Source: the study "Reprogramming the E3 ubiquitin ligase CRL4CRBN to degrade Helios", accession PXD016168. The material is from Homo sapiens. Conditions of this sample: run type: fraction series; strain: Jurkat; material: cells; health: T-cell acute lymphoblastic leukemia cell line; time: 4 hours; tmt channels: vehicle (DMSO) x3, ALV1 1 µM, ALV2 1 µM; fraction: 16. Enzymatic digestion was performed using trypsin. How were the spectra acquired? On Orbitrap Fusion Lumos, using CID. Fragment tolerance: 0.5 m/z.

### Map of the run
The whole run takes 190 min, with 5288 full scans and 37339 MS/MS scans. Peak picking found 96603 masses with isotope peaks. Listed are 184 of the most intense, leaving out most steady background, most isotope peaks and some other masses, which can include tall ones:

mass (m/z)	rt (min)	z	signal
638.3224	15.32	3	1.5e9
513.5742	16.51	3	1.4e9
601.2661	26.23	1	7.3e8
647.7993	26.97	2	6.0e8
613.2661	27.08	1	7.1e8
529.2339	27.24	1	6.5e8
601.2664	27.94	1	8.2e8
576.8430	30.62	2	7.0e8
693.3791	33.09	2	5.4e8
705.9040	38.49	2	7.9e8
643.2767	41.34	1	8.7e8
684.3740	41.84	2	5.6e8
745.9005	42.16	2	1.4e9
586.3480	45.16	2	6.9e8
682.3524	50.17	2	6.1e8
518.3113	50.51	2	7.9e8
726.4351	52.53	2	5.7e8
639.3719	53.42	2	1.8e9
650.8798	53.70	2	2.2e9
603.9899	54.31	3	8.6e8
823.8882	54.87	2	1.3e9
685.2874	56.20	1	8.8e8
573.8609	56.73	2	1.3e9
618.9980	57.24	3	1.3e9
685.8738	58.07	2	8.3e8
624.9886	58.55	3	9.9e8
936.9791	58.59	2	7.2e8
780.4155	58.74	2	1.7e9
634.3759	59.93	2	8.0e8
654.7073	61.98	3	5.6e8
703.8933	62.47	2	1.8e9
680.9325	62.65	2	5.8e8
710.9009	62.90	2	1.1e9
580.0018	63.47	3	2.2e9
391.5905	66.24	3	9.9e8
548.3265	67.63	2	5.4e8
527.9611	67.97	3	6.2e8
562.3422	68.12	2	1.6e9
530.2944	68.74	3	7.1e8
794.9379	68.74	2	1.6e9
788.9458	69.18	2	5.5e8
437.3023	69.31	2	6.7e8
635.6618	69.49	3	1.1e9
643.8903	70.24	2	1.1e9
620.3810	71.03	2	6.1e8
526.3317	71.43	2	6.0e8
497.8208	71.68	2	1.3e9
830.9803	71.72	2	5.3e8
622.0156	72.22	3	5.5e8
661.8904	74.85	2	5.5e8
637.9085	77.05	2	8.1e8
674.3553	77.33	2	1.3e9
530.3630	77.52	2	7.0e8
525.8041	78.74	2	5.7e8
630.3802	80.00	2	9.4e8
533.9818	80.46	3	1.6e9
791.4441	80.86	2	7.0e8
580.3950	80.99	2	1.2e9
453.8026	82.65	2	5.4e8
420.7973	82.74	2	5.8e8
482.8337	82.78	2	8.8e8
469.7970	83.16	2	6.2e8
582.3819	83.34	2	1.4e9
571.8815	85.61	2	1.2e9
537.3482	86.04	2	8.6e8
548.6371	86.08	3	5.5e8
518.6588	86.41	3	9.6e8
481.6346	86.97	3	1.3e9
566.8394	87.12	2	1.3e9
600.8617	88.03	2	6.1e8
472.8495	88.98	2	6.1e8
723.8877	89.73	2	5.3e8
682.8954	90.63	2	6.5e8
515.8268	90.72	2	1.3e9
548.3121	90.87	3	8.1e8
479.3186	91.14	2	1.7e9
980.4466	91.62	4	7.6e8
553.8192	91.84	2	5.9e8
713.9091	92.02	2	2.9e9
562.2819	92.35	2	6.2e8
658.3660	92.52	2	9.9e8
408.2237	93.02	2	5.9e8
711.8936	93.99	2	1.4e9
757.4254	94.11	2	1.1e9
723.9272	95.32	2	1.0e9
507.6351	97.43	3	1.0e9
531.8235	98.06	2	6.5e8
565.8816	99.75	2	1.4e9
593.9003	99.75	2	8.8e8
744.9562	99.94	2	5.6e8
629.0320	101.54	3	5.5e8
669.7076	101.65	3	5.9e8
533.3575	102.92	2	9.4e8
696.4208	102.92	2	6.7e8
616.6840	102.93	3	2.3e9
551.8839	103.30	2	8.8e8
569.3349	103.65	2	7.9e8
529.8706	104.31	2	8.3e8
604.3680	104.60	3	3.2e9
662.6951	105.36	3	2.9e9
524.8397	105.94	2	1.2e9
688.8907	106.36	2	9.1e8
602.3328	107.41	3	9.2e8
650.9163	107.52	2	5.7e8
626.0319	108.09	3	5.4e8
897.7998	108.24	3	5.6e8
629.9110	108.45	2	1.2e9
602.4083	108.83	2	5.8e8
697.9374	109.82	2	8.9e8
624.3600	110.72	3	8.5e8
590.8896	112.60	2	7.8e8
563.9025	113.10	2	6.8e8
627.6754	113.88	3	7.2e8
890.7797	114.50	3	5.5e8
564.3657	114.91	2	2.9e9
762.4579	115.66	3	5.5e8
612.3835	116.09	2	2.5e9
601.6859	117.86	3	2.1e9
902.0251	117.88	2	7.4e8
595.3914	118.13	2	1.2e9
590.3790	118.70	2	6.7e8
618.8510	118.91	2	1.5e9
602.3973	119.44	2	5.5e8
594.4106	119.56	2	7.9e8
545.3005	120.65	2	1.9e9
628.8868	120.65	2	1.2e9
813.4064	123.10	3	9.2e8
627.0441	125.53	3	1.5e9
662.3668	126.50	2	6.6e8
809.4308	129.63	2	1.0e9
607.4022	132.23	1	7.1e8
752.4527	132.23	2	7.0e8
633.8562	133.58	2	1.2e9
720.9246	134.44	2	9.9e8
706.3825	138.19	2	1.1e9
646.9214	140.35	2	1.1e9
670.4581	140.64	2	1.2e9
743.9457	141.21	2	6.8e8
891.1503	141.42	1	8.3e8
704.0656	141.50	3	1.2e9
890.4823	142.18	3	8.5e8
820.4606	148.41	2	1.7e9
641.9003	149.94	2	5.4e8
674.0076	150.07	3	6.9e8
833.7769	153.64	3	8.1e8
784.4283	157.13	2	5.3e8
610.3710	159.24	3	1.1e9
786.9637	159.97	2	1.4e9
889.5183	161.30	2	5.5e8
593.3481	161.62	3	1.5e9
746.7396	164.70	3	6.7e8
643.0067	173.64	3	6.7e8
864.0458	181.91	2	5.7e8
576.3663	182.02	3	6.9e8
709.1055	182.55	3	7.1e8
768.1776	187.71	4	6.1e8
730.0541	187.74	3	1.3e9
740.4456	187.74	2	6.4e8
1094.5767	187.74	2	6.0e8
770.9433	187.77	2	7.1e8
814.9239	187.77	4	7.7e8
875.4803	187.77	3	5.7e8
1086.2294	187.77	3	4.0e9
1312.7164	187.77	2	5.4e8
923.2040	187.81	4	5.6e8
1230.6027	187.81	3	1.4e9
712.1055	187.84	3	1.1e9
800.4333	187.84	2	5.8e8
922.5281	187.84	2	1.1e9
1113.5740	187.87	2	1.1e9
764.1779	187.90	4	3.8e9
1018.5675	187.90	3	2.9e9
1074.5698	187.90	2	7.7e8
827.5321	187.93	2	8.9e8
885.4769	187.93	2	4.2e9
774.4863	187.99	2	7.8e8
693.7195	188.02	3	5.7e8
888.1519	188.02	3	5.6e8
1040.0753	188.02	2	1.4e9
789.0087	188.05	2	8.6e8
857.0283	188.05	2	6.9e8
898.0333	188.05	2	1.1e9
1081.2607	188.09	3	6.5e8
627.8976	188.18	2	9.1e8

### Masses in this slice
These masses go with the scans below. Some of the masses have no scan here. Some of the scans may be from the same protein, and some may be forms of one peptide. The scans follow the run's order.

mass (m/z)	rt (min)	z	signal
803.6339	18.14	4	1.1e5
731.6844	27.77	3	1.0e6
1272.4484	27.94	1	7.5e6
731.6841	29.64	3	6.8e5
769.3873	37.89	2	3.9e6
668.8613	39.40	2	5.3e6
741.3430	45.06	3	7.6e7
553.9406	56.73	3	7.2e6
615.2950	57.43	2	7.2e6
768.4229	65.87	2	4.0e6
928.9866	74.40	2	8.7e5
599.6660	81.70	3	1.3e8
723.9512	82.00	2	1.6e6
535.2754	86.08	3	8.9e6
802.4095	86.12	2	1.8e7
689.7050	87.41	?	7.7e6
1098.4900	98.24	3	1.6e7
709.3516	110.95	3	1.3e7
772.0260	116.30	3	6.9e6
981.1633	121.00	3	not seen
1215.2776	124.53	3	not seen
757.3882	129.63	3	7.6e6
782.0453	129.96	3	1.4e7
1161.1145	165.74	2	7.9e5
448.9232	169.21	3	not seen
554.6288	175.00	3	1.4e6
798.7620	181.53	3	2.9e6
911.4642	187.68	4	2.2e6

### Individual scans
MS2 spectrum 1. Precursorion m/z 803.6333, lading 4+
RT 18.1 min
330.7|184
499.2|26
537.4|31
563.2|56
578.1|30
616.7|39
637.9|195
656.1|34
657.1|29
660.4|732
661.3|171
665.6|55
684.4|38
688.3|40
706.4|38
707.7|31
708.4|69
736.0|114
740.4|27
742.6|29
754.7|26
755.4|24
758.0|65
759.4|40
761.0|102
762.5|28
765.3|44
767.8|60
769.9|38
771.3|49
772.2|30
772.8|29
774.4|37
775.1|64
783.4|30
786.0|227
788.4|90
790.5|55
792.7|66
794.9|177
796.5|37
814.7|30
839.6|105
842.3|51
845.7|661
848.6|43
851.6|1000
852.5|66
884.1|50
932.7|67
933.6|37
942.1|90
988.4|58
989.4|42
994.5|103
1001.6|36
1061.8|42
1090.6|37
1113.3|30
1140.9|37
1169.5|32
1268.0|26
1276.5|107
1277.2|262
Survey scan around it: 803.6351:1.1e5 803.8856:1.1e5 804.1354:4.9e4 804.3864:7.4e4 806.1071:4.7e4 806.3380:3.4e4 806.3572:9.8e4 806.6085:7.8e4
Labelled peaks: 563.2: y5 | 660.4: y6 | 330.7: y6^2 | 788.4: y7 | 1090.6: y11 | 761.0: b18^3 | 994.5: b25^3 | 845.7: b21-H2O^3 | 851.6: b12^2 or b21^3 | 942.1: y19^2 or b13^2 | 1276.5: b21^2 or b22-H3PO4^2 | 661.3: y6 isotope
First choice: [+229.1629]-RK[+229.1629]SEDGTPAEDGT[+79.9663]PAATGGSQPPSM[+15.9949]GR (speculative); [+229.1629]-RK[+229.1629]SEDGT[+79.9663]PAEDGTPAATGGSQPPSM[+15.9949]GR (speculative); [+229.1629]-RK[+229.1629]SEDGTPAEDGTPAAT[+79.9663]GGSQPPSM[+15.9949]GR (speculative); [+229.1629]-RK[+229.1629]S[+79.9663]EDGTPAEDGTPAATGGSQPPSM[+15.9949]GR (speculative)

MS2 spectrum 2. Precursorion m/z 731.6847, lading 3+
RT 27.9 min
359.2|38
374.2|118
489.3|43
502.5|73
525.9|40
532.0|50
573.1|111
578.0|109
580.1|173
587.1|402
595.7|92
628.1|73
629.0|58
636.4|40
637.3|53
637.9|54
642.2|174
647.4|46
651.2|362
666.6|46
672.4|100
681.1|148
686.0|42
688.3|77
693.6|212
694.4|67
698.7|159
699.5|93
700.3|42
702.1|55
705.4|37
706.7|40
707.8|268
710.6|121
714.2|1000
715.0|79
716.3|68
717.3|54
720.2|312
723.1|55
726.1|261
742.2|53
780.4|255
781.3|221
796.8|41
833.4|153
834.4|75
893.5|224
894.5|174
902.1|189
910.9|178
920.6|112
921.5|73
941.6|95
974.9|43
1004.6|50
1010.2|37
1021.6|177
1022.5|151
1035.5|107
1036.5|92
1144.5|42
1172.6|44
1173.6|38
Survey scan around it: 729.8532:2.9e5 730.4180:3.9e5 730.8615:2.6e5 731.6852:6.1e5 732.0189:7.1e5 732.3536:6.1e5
Labelled peaks: 374.2: y3 | 489.3: y4 | 636.4: y5 | 780.4: y7 | 893.5: y8 | 1021.6: y9 | 580.1: y10^2 | 637.3: y11^2 | 681.1: y12^2 | 359.2: b1 | 647.4: b4 | 833.4: b6 | 920.6: b7 | 1035.5: b8 | 1172.6: b9 | 587.1: b9^2 | 651.2: b10^2 | 707.8: b11^2 | 910.9: b15^2 | 1010.2: b17^2 | 716.3: b5-H2O | 834.4: b6 isotope | 921.5: b7 isotope | 1173.6: b9 isotope
First choice: [+229.1629]-ESSNSVSN[+0.9840]HQLSGFDQAR (good)

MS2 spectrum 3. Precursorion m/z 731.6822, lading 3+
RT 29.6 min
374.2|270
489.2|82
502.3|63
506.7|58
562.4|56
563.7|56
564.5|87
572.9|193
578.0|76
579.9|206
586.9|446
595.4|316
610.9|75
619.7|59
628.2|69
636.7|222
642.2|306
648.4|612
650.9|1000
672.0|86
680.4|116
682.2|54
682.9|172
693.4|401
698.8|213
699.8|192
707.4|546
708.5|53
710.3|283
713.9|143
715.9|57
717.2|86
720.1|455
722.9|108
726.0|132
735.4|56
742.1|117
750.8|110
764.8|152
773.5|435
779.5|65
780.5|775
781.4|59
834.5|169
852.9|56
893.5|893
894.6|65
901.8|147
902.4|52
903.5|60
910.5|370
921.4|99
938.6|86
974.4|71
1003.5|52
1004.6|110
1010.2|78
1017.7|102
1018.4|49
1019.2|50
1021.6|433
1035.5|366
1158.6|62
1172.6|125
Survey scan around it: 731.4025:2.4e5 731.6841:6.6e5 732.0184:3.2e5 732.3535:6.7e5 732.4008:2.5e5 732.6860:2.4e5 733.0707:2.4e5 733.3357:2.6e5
The same precursor as scan 2, but 2 min later. A modification may sit on another residue here, which would move the fragments between the two sites. The peaks in common include scan 2's b15^2, b17^2, y3, y4, y7, y8, y9 and y10^2.
Labelled peaks: 374.2: y3 | 489.2: y4 | 693.4: y6 | 780.5: y7 | 893.5: y8 | 1021.6: y9 | 1158.6: y10 | 579.9: y10^2 | 636.7: y11^2 | 680.4: y12^2 | 773.5: y14^2 | 648.4: b4 | 735.4: b5 | 834.5: b6 | 921.4: b7 | 1035.5: b8 | 1172.6: b9 | 586.9: b9^2 | 650.9: b10^2 | 707.4: b11^2 | 750.8: b12^2 | 779.5: b13^2 | 852.9: b14^2 | 910.5: b15^2 | 974.4: b16^2 | 1010.2: b17^2 | 1003.5: y9-H2O | 1004.6: y9-NH3 | 903.5: b7-H2O | 1018.4: b8-NH3 | 742.1: b12-H2O^2 | 726.0: precursor-H2O^3 | 781.4: y7 isotope | 894.6: y8 isotope
First choice: [+229.1629]-ESSN[+0.9840]SVSNHQLSGFDQAR (good)

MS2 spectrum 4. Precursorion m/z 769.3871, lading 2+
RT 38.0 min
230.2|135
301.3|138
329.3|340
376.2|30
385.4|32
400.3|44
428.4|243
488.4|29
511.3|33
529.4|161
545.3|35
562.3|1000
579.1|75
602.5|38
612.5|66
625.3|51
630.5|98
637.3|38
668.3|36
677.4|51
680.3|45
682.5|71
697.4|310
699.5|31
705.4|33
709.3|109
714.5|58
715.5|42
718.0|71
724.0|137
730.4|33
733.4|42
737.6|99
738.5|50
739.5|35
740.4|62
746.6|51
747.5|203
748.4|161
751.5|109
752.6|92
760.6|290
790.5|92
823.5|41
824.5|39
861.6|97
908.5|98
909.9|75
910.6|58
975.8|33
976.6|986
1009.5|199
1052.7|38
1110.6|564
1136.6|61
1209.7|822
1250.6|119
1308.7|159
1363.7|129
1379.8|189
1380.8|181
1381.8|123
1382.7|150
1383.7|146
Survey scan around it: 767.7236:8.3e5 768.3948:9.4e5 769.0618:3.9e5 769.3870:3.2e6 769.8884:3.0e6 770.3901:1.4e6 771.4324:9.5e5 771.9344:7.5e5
Labelled peaks: 562.3: y4 | 677.4: y5 | 748.4: y6 | 908.5: y7 | 1009.5: y8 | 1110.6: y9 | 1209.7: y10 | 329.3: b1 | 428.4: b2 | 529.4: b3 | 630.5: b4 | 790.5: b5 | 861.6: b6 | 976.6: b7 | 1136.6: b8 | 1250.6: b9 | 1363.7: b10 | 385.4: y3-NH3 | 545.3: y4-NH3 | 730.4: y6-H2O | 511.3: b3-H2O | 612.5: b4-H2O | 301.3: a1 | 400.3: a2 | 602.5: a4 | 760.6: precursor-H2O^2
First choice: [+229.1629]-VVTTC[+57.0215]ADC[+57.0215]NLR (firm)

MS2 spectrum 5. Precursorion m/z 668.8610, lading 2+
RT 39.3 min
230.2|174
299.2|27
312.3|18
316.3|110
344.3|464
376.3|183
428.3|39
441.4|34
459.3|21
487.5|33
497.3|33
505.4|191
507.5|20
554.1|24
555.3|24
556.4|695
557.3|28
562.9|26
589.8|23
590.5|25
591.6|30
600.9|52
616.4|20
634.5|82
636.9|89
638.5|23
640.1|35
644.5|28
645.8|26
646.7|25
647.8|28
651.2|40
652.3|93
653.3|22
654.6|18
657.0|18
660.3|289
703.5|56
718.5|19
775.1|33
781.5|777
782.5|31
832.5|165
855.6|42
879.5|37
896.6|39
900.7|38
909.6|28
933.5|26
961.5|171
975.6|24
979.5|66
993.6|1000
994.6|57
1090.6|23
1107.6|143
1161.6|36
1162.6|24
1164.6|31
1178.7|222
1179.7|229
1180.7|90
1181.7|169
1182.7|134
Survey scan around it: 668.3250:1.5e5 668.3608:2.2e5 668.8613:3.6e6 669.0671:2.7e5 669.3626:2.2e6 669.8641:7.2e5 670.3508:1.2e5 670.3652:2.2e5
Labelled peaks: 376.3: y1 | 505.4: y2 | 634.5: y3 | 781.5: y4 | 896.6: y5 | 993.6: y6 | 497.3: y6^2 | 344.3: b1 | 441.4: b2 | 556.4: b3 | 703.5: b4 | 832.5: b5 | 961.5: b6 | 616.4: y3-H2O | 879.5: y5-NH3 | 975.6: y6-H2O | 316.3: a1 | 933.5: a6 | 557.3: b3 isotope | 782.5: y4 isotope | 994.6: y6 isotope
First choice: [+229.1629]-NPDFEEK[+229.1629] (firm)

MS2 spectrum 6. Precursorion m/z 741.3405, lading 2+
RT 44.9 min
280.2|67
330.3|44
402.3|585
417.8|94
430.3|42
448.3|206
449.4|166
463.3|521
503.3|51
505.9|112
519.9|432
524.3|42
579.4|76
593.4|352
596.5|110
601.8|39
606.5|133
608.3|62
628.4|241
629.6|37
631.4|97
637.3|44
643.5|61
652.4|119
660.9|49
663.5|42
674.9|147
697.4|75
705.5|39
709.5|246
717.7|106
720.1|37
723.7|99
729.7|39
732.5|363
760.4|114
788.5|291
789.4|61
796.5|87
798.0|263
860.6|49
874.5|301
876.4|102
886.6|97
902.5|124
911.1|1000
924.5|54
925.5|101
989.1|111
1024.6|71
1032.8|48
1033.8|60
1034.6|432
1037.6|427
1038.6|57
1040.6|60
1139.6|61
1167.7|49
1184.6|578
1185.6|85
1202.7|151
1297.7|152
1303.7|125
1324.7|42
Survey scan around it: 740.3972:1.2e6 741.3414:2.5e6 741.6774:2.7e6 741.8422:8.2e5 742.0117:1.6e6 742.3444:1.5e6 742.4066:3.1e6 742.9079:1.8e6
Labelled peaks: 280.2: y2 | 448.3: y4 | 608.3: y5 | 876.4: y8 | 606.5: b3 | 663.5: b4 | 760.4: b5 | 874.5: b6 | 1034.6: b7 | 1202.7: b9 | 1303.7: b10 | 430.3: y4-H2O | 1184.6: b9-H2O | 732.5: precursor-H2O^2 | 1185.6: b9-H2O isotope
First choice: [+229.1629]-TFQGPNC[+57.0215]PATC[+57.0215] (firm)

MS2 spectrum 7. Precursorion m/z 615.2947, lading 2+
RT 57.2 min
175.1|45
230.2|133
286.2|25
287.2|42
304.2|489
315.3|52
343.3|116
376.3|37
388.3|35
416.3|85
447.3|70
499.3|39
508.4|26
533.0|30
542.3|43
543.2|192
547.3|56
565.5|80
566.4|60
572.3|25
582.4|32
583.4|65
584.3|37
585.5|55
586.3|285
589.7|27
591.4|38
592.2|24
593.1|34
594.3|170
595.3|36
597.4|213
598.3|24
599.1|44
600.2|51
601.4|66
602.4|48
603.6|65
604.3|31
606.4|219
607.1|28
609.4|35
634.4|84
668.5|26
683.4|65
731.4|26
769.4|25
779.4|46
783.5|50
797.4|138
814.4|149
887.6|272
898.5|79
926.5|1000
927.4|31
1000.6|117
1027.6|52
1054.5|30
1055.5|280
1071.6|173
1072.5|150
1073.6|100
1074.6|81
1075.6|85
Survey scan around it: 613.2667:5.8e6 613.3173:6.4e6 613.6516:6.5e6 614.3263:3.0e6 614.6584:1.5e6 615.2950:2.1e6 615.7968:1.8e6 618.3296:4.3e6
Labelled peaks: 175.1: y1 | 304.2: y2 | 683.4: y5 | 814.4: y6 | 416.3: b1 | 547.3: b2 | 634.4: b3 | 797.4: b4 | 926.5: b5 | 1055.5: b6 | 286.2: y2-H2O | 287.2: y2-NH3 | 779.4: b4-H2O | 388.3: a1 | 898.5: a5 | 1027.6: a6 | 927.4: b5 isotope
First choice: [+229.1629]-WMSYEER (firm)

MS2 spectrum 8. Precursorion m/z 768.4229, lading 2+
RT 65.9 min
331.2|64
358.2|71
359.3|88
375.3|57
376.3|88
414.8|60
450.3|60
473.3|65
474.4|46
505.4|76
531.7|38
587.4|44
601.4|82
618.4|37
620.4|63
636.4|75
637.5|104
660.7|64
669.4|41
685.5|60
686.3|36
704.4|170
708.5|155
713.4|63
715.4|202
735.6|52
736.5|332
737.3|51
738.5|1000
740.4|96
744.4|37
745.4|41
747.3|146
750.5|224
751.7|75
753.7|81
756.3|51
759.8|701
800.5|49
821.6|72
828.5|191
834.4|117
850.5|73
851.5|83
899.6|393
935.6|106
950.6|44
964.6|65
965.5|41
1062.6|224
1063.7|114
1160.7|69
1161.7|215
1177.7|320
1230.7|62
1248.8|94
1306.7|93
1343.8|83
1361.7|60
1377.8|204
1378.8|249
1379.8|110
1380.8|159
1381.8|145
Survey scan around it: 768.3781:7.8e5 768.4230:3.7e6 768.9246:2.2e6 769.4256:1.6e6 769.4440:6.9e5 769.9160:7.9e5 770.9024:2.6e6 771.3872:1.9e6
Labelled peaks: 375.3: y3 | 474.4: y4 | 637.5: y5 | 708.5: y6 | 821.6: y7 | 935.6: y8 | 1063.7: y9 | 1177.7: y10 | 359.3: b1 | 473.3: b2 | 601.4: b3 | 715.4: b4 | 828.5: b5 | 899.6: b6 | 1062.6: b7 | 1161.7: b8 | 1248.8: b9 | 1361.7: b10 | 358.2: y3-NH3 | 620.4: y5-NH3 | 1160.7: y10-NH3 | 1230.7: b9-H2O | 1343.8: b10-H2O | 331.2: a1 | 800.5: a5 | 759.8: precursor-H2O^2
First choice: [+229.1629]-ENQNIAYVSLR (firm)

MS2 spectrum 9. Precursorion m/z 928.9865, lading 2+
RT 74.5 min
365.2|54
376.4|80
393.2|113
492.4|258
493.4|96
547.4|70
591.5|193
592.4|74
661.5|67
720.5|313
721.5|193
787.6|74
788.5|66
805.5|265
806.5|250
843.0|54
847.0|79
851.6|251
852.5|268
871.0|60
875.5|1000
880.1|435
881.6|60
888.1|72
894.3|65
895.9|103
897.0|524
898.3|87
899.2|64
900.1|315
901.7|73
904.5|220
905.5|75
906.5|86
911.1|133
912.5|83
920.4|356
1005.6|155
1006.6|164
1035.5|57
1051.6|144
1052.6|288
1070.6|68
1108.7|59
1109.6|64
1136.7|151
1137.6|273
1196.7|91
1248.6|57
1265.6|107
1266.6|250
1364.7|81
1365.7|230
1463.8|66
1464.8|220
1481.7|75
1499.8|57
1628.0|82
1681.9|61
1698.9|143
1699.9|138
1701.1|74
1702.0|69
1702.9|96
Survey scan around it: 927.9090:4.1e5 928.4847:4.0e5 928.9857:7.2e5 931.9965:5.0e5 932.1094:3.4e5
Labelled peaks: 376.4: y1 | 547.4: y3 | 661.5: y4 | 805.5: y6 | 1005.6: y8 | 1136.7: y9 | 1265.6: y10 | 1364.7: y11 | 393.2: b1 | 492.4: b2 | 591.5: b3 | 720.5: b4 | 851.6: b5 | 1051.6: b7 | 1108.7: b8 | 787.6: y6-H2O | 1248.6: y10-NH3 | 904.5: b6-H2O | 365.2: a1 | 920.4: precursor-NH3^2 | 493.4: b2 isotope | 592.4: b3 isotope | 905.5: b6-H2O isotope
First choice: [+229.1629]-YVVEMAEGSNGNK[+229.1629] as its M+1 isotope (firm)

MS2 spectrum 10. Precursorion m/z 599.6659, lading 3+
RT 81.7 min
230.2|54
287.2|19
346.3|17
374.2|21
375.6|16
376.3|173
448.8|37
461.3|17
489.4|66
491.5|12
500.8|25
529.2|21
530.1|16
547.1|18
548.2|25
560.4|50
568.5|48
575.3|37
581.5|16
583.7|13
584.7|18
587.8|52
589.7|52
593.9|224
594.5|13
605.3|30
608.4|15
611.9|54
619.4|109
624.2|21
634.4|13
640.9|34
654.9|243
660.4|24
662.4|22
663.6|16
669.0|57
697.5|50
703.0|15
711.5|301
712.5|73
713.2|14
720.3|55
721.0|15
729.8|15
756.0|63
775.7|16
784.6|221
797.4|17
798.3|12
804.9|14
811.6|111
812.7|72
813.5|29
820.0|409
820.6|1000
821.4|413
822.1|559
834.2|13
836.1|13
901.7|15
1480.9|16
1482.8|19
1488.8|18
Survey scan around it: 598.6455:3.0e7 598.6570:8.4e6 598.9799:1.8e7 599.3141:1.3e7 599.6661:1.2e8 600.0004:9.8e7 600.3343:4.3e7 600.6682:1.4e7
Labelled peaks: none
First choice: unknown

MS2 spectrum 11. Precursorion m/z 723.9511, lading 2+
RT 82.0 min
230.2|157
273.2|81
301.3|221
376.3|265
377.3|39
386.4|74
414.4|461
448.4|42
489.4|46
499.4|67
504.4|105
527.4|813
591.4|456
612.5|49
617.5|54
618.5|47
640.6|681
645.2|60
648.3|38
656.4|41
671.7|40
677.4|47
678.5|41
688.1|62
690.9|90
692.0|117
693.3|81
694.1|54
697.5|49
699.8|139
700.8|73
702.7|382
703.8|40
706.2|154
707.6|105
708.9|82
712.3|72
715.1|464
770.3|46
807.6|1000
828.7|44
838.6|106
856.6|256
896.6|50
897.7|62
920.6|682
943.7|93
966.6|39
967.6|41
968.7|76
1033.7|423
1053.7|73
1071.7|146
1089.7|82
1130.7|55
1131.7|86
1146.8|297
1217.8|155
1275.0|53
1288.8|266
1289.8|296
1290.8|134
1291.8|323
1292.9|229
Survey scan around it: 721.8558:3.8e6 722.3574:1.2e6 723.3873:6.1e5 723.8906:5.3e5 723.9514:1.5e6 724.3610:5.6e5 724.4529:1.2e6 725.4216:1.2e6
Labelled peaks: 376.3: y1 | 504.4: y2 | 591.4: y3 | 807.6: y5 | 920.6: y6 | 1033.7: y7 | 1146.8: y8 | 301.3: b1 | 414.4: b2 | 527.4: b3 | 640.6: b4 | 856.6: b6 | 943.7: b7 | 1071.7: b8 | 838.6: b6-H2O | 1053.7: b8-H2O | 273.2: a1 | 386.4: a2 | 499.4: a3 | 612.5: a4 | 828.7: a6 | 715.1: precursor-H2O^2 | 377.3: y1 isotope
First choice: [+229.1629]-ALLISESQK[+229.1629] (firm)

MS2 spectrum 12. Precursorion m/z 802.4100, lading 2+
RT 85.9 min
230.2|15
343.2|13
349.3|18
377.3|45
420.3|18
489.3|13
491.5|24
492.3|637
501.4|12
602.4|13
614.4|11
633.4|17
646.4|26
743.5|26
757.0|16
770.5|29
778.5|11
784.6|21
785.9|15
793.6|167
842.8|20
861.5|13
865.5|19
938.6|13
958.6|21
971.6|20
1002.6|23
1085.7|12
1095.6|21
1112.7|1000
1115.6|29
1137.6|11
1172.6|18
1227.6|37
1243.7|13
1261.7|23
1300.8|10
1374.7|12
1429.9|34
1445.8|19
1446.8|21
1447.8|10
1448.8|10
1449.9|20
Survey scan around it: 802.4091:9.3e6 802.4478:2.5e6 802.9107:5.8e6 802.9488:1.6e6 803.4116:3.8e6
Labelled peaks: 489.3: y4 | 602.4: y5 | 958.6: y8 | 1112.7: y10 | 1227.6: y11 | 377.3: b1 | 492.3: b2 | 646.4: b4 | 743.5: b5 | 1002.6: b7 | 1115.6: b8 | 1429.9: b11 | 1095.6: y10-NH3 | 793.6: precursor-H2O^2
First choice: [+229.1629]-FDPGPC[+57.0215]VLGQER (firm)

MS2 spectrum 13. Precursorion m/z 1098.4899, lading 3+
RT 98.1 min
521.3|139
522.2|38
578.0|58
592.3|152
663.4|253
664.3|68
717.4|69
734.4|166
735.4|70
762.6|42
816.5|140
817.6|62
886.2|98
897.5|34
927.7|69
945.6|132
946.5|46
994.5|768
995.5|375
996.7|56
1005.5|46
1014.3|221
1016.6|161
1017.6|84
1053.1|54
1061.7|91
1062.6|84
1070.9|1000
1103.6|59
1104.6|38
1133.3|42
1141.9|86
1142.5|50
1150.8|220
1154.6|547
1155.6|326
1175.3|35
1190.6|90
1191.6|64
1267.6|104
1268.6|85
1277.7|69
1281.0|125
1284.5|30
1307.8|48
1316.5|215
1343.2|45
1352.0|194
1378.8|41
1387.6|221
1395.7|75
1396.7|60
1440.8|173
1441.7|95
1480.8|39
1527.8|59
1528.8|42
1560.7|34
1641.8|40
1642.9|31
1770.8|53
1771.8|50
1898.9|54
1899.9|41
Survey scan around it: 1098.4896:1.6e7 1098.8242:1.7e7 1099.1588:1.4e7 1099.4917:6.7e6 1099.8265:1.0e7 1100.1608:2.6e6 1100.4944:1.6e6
Labelled peaks: 521.3: y4 | 592.3: y5 | 663.4: y6 | 734.4: y7 | 897.5: y8 | 994.5: y9 | 1154.6: y10 | 578.0: y10^2 | 1267.6: y11 | 1395.7: y12 | 762.6: y13^2 | 1175.3: y21^2 | 816.5: b6 | 945.6: b7 | 1016.6: b8 | 1103.6: b9 | 1190.6: b10 | 1277.7: b11 | 1440.8: b12 | 1527.8: b13 | 1641.8: b14 | 1770.8: b15 | 886.2: b15^2 | 1898.9: b16 | 1014.3: b17^2 | 1070.9: b18^2 | 1150.8: b19^2 | 1316.5: b22^2 | 1352.0: b23^2 | 1387.6: b24^2 | 1061.7: b18-H2O^2 | 1141.9: b19-H2O^2 | 522.2: y4 isotope | 664.3: y6 isotope | 735.4: y7 isotope | 817.6: b6 isotope | 946.5: b7 isotope | 995.5: y9 isotope | 1017.6: b8 isotope | 1104.6: b9 isotope | 1155.6: y10 isotope | 1191.6: b10 isotope | 1268.6: y11 isotope | 1396.7: y12 isotope | 1441.7: b12 isotope | 1528.8: b13 isotope | 1642.9: b14 isotope | 1771.8: b15 isotope | 1899.9: b16 isotope
First choice: [+229.1629]-SGLDDVEASSSYSNEQQLC[+57.0215]PYAAAGEC[+57.0215]R (firm)

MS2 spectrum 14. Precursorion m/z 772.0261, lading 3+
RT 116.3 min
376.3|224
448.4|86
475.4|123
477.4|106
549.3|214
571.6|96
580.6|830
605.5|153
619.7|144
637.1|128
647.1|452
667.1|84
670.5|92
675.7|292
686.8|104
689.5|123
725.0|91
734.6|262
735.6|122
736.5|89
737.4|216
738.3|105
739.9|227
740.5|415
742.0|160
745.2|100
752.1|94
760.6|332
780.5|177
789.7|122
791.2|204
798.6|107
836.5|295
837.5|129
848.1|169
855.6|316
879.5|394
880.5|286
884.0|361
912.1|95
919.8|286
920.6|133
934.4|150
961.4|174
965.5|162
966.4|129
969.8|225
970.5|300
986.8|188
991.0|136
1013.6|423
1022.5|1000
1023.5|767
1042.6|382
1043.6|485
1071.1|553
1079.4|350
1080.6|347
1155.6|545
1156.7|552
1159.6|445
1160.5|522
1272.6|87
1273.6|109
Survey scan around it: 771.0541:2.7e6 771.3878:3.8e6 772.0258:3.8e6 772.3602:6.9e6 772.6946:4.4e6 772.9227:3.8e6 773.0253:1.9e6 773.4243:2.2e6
Labelled peaks: 448.4: y3 | 737.4: y5 | 836.5: y6 | 965.5: y7 | 1022.5: y8 | 1159.6: y9 | 580.6: y9^2 | 1272.6: y10 | 637.1: y10^2 | 848.1: y13^2 | 969.8: y16^2 | 549.3: b3 | 879.5: b6 | 1042.6: b7 | 1155.6: b8 | 647.1: b9^2 | 675.7: b10^2 | 739.9: b11^2 | 789.7: b12^2 | 780.5: b5 or b12-H2O^2 | 738.3: y5 isotope | 837.5: y6 isotope | 880.5: b6 isotope | 1023.5: y8 isotope
First choice: [+229.1629]-FGDAC[+57.0215]VYLHGEVC[+57.0215]EIC[+57.0215]R (firm)

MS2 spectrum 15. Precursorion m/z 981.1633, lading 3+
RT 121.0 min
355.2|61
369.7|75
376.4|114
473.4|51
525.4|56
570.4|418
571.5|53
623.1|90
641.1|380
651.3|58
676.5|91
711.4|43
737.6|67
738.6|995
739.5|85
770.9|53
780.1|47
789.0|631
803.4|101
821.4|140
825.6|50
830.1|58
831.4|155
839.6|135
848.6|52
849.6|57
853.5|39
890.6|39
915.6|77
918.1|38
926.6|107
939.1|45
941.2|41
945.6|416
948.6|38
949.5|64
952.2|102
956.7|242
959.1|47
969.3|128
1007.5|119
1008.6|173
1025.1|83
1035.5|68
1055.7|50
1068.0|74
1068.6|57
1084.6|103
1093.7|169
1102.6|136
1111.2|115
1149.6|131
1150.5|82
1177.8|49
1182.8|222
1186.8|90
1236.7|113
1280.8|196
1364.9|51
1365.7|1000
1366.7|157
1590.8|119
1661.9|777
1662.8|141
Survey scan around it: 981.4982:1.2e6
Labelled peaks: 376.4: y1 | 473.4: y2 | 570.4: y3 | 738.6: y5 | 369.7: y5^2 | 839.6: y6 | 926.6: y7 | 1055.7: y8 | 1280.8: y10 | 641.1: y10^2 | 676.5: y11^2 | 789.0: y13^2 | 853.5: y14^2 | 918.1: y15^2 | 571.5: b3 | 849.6: b5 | 1236.7: b8 | 1365.7: b9 | 1590.8: b11 | 1661.9: b12 | 831.4: b12^2 | 1008.6: b15^2 | 1102.6: b17^2 | 1186.8: b19^2 | 780.1: y13-H2O^2 | 1093.7: b17-H2O^2 | 821.4: a5 or y6-H2O | 739.5: y5 isotope | 1366.7: b9 isotope | 1662.8: b12 isotope
First choice: [+229.1629]-LLDYDEEEEPQAPQESTPAPPK[+229.1629] (firm)

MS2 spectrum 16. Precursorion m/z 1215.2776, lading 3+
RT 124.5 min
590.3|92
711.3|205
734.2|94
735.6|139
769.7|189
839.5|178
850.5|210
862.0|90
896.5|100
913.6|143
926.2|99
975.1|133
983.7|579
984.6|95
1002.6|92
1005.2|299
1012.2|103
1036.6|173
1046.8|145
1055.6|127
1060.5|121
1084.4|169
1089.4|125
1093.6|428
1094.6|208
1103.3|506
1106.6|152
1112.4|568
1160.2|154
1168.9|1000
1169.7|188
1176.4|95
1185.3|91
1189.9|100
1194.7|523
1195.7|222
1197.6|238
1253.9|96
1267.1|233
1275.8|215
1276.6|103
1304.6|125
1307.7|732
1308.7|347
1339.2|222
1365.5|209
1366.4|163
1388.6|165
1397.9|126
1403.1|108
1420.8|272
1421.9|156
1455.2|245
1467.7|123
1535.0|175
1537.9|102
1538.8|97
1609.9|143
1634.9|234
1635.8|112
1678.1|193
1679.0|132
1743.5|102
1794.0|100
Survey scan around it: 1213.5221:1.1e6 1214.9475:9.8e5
Labelled peaks: 735.6: y4 | 850.5: y5 | 1036.6: y7 | 1093.6: y8 | 1194.7: y9 | 1307.7: y10 | 1420.8: y11 | 1678.1: y14 | 1403.1: y25^2 | 839.5: b6 | 896.5: b7 | 1106.6: b9 | 734.2: b12^2 | 1537.9: b13 | 769.7: b13^2 | 983.7: b17^2 | 1112.4: b20^2 | 1168.9: b21^2 | 1397.9: b26^2 | 1455.2: b27^2 | 1634.9: b30^2 | 975.1: b17-H2O^2 | 1160.2: b21-H2O^2 | 711.3: b5 or y11^2 | 1094.6: y8 isotope | 1195.7: y9 isotope | 1308.7: y10 isotope | 1421.9: y11 isotope | 1538.8: b13 isotope | 1679.0: y14 isotope
First choice: [+229.1629]-GTEGHQGPLTC[+57.0215]VAAN[+0.9840]QDGSLILTGSVDC[+57.0215]QAK[+229.1629] (tentative); [+229.1629]-GTEGHQGPLTC[+57.0215]VAANQ[+0.9840]DGSLILTGSVDC[+57.0215]QAK[+229.1629] (speculative)

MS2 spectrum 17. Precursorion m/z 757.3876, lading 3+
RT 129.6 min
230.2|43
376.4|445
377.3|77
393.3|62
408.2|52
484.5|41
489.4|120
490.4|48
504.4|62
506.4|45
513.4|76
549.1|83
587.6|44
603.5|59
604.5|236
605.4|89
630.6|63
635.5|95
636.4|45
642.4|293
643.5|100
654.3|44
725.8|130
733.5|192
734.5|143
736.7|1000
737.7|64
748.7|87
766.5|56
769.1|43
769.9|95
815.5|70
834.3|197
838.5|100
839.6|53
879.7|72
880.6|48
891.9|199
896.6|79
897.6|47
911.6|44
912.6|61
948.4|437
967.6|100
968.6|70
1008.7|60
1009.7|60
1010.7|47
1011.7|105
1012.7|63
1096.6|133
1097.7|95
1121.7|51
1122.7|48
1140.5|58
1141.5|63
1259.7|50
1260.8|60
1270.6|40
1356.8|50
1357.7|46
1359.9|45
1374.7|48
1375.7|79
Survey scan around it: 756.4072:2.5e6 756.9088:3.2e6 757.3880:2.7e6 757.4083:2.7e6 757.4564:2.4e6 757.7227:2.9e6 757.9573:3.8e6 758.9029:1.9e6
Labelled peaks: 376.4: y1 | 489.4: y2 | 604.5: y3 | 733.5: y4 | 896.6: y5 | 1011.7: y6 | 506.4: y6^2 | 766.5: y10^2 | 513.4: b3 | 642.4: b4 | 838.5: b6 | 967.6: b7 | 484.5: b7^2 | 1096.6: b8 | 549.1: b8^2 | 1259.7: b9 | 630.6: b9^2 | 1374.7: b10 | 834.3: b12^2 | 948.4: b14^2 | 1356.8: b10-H2O | 377.3: y1 isotope | 490.4: y2 isotope | 605.4: y3 isotope | 643.5: b4 isotope | 839.6: b6 isotope | 897.6: y5 isotope | 968.6: b7 isotope | 1012.7: y6 isotope | 1097.7: b8 isotope | 1357.7: b10-H2O isotope
First choice: [+229.1629]-PSVEPVEEYDYEDLK[+229.1629] (firm)

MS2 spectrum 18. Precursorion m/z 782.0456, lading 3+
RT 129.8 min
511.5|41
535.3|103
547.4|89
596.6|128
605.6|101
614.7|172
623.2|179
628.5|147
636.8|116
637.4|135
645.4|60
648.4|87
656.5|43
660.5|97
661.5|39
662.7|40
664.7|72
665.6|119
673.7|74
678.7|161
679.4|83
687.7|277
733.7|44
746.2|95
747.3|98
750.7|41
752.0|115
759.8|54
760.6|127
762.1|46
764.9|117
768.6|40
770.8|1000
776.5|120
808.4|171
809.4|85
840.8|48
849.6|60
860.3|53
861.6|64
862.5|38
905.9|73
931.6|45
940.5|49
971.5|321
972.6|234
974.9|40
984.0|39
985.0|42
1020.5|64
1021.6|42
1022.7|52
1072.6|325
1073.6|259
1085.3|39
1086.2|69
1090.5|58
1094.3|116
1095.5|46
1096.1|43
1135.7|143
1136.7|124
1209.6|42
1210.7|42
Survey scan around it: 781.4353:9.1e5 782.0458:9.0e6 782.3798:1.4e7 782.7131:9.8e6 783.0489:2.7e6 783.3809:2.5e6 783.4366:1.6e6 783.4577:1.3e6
Labelled peaks: 535.3: y4 | 648.4: y5 | 808.4: y6 | 971.5: y7 | 1072.6: y8 | 1209.6: y9 | 605.6: y9^2 | 547.4: b3 | 660.5: b4 | 861.6: b6 | 1135.7: b8 | 636.8: b9^2 | 687.7: b10^2 | 661.5: b4 isotope | 809.4: y6 isotope | 862.5: b6 isotope | 972.6: y7 isotope | 1073.6: y8 isotope | 1136.7: b8 isotope
First choice: [+229.1629]-FGILSNC[+57.0215]NHTYC[+57.0215]LSC[+57.0215]IR (firm)

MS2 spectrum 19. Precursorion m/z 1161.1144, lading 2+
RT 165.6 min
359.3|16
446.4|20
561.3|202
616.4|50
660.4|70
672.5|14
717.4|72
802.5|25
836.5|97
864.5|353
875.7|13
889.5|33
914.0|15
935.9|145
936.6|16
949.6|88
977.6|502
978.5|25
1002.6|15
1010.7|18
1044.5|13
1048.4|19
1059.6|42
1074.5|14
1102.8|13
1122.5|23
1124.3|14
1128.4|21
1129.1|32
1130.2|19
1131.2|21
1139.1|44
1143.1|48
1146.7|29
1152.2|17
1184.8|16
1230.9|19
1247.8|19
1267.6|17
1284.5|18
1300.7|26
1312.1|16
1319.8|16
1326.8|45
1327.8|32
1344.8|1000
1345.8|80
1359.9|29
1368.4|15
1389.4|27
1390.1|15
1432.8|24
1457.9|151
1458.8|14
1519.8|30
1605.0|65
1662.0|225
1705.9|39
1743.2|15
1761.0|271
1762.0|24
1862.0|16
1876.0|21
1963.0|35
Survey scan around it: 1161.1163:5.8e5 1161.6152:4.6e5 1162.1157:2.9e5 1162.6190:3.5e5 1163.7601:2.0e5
Labelled peaks: 616.4: y5 | 802.5: y7 | 889.5: y8 | 1002.6: y9 | 1059.6: y10 | 1146.7: y11 | 1344.8: y13 | 1457.9: y14 | 1605.0: y15 | 1662.0: y16 | 1761.0: y17 | 1876.0: y18 | 1963.0: y19 | 359.3: b1 | 446.4: b2 | 561.3: b3 | 660.4: b4 | 717.4: b5 | 864.5: b6 | 977.6: b7 | 1319.8: b11 | 1432.8: b12 | 1519.8: b13 | 1705.9: b15 | 1326.8: y13-H2O | 836.5: a6 | 949.6: a7 | 978.5: b7 isotope | 1345.8: y13 isotope | 1458.8: y14 isotope | 1762.0: y17 isotope
First choice: [+229.1629]-ESDVGFIPTSGLSGENLITR (firm)

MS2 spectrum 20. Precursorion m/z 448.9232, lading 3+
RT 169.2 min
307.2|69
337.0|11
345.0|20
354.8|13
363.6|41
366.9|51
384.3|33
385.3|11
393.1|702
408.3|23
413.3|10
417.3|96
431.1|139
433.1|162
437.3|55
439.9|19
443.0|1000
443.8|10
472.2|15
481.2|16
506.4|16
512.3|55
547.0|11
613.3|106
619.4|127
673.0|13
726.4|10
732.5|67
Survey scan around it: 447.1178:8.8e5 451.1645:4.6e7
Labelled peaks: 384.3: y3 | 512.3: y4 | 613.3: y5 | 307.2: y5^2 | 726.4: y6 | 363.6: y6^2 | 619.4: b3 | 732.5: b4 | 366.9: b4^2 | 417.3: b5^2 | 408.3: b5-H2O^2 | 443.0: precursor-H2O^3 | 385.3: y3 isotope
First choice: [+229.1629]-LYLLTQMPH (firm)

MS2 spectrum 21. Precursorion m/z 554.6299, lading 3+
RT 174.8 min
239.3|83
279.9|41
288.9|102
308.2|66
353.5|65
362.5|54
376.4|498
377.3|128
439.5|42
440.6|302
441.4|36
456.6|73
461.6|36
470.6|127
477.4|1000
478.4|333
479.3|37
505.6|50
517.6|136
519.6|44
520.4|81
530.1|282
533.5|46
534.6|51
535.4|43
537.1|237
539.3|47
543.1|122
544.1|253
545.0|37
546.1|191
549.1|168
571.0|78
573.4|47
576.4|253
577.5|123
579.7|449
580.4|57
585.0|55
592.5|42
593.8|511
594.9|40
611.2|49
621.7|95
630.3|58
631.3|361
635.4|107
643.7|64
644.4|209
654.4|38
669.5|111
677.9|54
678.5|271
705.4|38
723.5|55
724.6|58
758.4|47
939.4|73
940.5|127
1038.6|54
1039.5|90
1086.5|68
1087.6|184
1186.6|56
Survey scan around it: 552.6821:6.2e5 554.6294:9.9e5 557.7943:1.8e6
Labelled peaks: 376.4: y1 | 477.4: y2 | 239.3: y2^2 | 576.4: y3 | 288.9: y3^2 | 723.5: y4 | 621.7: y8^2 | 677.9: y9^2 | 308.2: b2 | 939.4: b7 | 1086.5: b8 | 544.1: b8^2 | 643.7: b10^2 | 940.5: y6-NH3 | 470.6: b7^2 or y6-H2O^2 | 549.1: precursor-H2O^3 | 377.3: y1 isotope | 478.4: y2 isotope | 577.5: y3 isotope
First choice: FC[+57.0215]LFHSFFVTK[+229.1629] (firm)

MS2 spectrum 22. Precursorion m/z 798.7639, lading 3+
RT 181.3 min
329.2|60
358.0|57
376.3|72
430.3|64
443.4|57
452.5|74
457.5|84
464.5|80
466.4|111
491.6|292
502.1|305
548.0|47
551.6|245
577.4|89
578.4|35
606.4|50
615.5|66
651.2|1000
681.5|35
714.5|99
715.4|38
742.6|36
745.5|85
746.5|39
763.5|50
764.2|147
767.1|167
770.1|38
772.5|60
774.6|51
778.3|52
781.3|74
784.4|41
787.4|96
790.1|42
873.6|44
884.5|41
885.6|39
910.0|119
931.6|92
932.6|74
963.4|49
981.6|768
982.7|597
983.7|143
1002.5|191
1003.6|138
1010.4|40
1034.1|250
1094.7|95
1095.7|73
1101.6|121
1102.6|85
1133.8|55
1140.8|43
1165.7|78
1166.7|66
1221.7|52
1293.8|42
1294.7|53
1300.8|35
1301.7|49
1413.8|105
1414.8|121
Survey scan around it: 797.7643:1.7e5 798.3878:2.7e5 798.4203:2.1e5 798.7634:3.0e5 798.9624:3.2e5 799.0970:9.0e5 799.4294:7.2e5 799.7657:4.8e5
Labelled peaks: 329.2: y3 | 430.3: y4 | 577.4: y5 | 714.5: y6 | 884.5: y8 | 981.6: y9 | 491.6: y9^2 | 1094.7: y10 | 548.0: y10^2 | 1165.7: y11 | 1293.8: y12 | 745.5: b5 | 931.6: b6 | 466.4: b6^2 | 1002.5: b7 | 502.1: b7^2 | 1101.6: b8 | 551.6: b8^2 | 1300.8: b10 | 651.2: b10^2 | 1413.8: b11 | 910.0: b15^2 | 443.4: a2 | 578.4: y5 isotope | 715.4: y6 isotope | 746.5: b5 isotope | 982.7: y9 isotope | 1003.6: b7 isotope | 1095.7: y10 isotope | 1102.6: b8 isotope | 1166.7: y11 isotope
First choice: [+229.1629]-QLGC[+57.0215]GWAVQALPGLHFTPGR (firm)

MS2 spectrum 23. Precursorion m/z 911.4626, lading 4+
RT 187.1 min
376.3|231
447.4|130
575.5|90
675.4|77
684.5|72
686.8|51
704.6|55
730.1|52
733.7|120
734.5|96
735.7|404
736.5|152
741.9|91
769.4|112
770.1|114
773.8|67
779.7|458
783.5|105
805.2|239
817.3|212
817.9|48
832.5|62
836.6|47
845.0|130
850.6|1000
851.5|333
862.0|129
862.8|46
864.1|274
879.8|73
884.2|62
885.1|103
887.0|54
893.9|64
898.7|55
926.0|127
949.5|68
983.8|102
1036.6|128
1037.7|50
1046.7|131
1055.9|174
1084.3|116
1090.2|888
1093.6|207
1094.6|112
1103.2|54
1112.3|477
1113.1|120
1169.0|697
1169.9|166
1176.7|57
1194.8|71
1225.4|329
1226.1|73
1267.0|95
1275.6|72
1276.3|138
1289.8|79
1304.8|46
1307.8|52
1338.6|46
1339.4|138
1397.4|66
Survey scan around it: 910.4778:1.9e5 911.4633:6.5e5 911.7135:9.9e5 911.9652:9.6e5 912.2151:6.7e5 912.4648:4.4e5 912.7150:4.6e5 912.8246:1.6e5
Labelled peaks: 376.3: y1 | 447.4: y2 | 575.5: y3 | 735.7: y4 | 850.6: y5 | 949.5: y6 | 1036.6: y7 | 1093.6: y8 | 1194.8: y9 | 1307.8: y10 | 684.5: b11^2 | 769.4: b13^2 | 805.2: b14^2 | 862.0: b15^2 | 926.0: b16^2 | 983.8: b17^2 | 1055.9: b19^2 | 1112.3: b20^2 | 1169.0: b21^2 | 1225.4: b22^2 | 1397.4: b26^2 | 832.5: y5-H2O | 1176.7: y9-H2O | 1289.8: y10-H2O | 1046.7: b19-H2O^2 | 1103.2: b20-H2O^2 | 851.5: y5 isotope | 1037.7: y7 isotope | 1094.6: y8 isotope
First choice: [+229.1629]-GTEGHQGPLTC[+57.0215]VAANQDGSLILTGSVDC[+57.0215]QAK[+229.1629] (firm)

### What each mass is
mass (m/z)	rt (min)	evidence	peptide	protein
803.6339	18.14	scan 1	[+229.1629]-RK[+229.1629]SEDGTPAEDGT[+79.9663]PAATGGSQPPSM[+15.9949]GR (site uncertain)	MYBBP1A
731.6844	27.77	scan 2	[+229.1629]-ESSNSVSN[+0.9840]HQLSGFDQAR	HBS1L
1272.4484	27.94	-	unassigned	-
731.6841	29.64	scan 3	[+229.1629]-ESSN[+0.9840]SVSNHQLSGFDQAR	HBS1L
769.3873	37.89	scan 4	[+229.1629]-VVTTC[+57.0215]ADC[+57.0215]NLR	WDR76
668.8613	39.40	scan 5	[+229.1629]-NPDFEEK[+229.1629]	DDHD1
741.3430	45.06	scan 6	[+229.1629]-TFQGPNC[+57.0215]PATC[+57.0215]	AAMP
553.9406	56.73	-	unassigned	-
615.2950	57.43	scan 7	[+229.1629]-WMSYEER	DDHD1
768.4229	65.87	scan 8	[+229.1629]-ENQNIAYVSLR	WDR76
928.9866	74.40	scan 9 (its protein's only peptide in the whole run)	[+229.1629]-YVVEMAEGSNGNK[+229.1629] as its M+1 isotope	FNDC3A (rests on one peptide)
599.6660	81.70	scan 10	unassigned	-
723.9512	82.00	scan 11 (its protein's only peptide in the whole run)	[+229.1629]-ALLISESQK[+229.1629]	ZNF346 (rests on one peptide)
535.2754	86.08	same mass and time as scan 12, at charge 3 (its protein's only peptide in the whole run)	[+229.1629]-FDPGPC[+57.0215]VLGQER	TRIM11 (rests on one peptide)
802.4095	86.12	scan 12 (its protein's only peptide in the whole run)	[+229.1629]-FDPGPC[+57.0215]VLGQER	TRIM11 (rests on one peptide)
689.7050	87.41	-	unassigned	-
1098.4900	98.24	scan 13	[+229.1629]-SGLDDVEASSSYSNEQQLC[+57.0215]PYAAAGEC[+57.0215]R	MKRN2
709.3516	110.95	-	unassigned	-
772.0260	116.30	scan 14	[+229.1629]-FGDAC[+57.0215]VYLHGEVC[+57.0215]EIC[+57.0215]R	MKRN2
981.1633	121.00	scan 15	[+229.1629]-LLDYDEEEEPQAPQESTPAPPK[+229.1629]	DDX39A
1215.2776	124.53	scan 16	[+229.1629]-GTEGHQGPLTC[+57.0215]VAAN[+0.9840]QDGSLILTGSVDC[+57.0215]QAK[+229.1629] (only a guess)	AAMP, if the peptide is right
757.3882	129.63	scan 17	[+229.1629]-PSVEPVEEYDYEDLK[+229.1629]	HBS1L
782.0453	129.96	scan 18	[+229.1629]-FGILSNC[+57.0215]NHTYC[+57.0215]LSC[+57.0215]IR	MKRN2
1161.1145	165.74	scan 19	[+229.1629]-ESDVGFIPTSGLSGENLITR	HBS1L
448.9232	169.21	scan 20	[+229.1629]-LYLLTQMPH	TCAF1
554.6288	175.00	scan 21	FC[+57.0215]LFHSFFVTK[+229.1629]	MYBBP1A
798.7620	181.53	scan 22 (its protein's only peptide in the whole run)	[+229.1629]-QLGC[+57.0215]GWAVQALPGLHFTPGR	CD6 (rests on one peptide)
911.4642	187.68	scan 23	[+229.1629]-GTEGHQGPLTC[+57.0215]VAANQDGSLILTGSVDC[+57.0215]QAK[+229.1629]	AAMP

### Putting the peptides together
- Scans 1 and 21: 2 peptides of Myb-binding protein 1A (MYBBP1A, Q9BQG0). These scans cover residues 478-488 and 1184-1210 of its 1328 residues.
- Scans 2, 3, 17 and 19: 3 peptides of HBS1-like protein (HBS1L, Q9Y450). These scans cover residues 48-80 and 436-455 of its 684 residues.
- Scans 4 and 8: 2 peptides of WD repeat-containing protein 76 (WDR76, Q9H967). These scans cover residues 26-36 and 511-521 of its 626 residues.
- Scans 5 and 7: 2 peptides of Phospholipase DDHD1 (DDHD1, Q8NEL9). These scans cover residues 521-527 and 571-577 of its 900 residues.
- Scans 6 and 23: 2 peptides of Angio-associated migratory cell protein (AAMP, Q13685). These scans cover residues 210-220 and 255-285 of its 434 residues. Scan 16 may belong here too.
- Scans 13, 14 and 18: 3 peptides of E3 ubiquitin-protein ligase makorin-2 (MKRN2, Q9H000). These scans cover residues 153-197 and 256-272 of its 416 residues.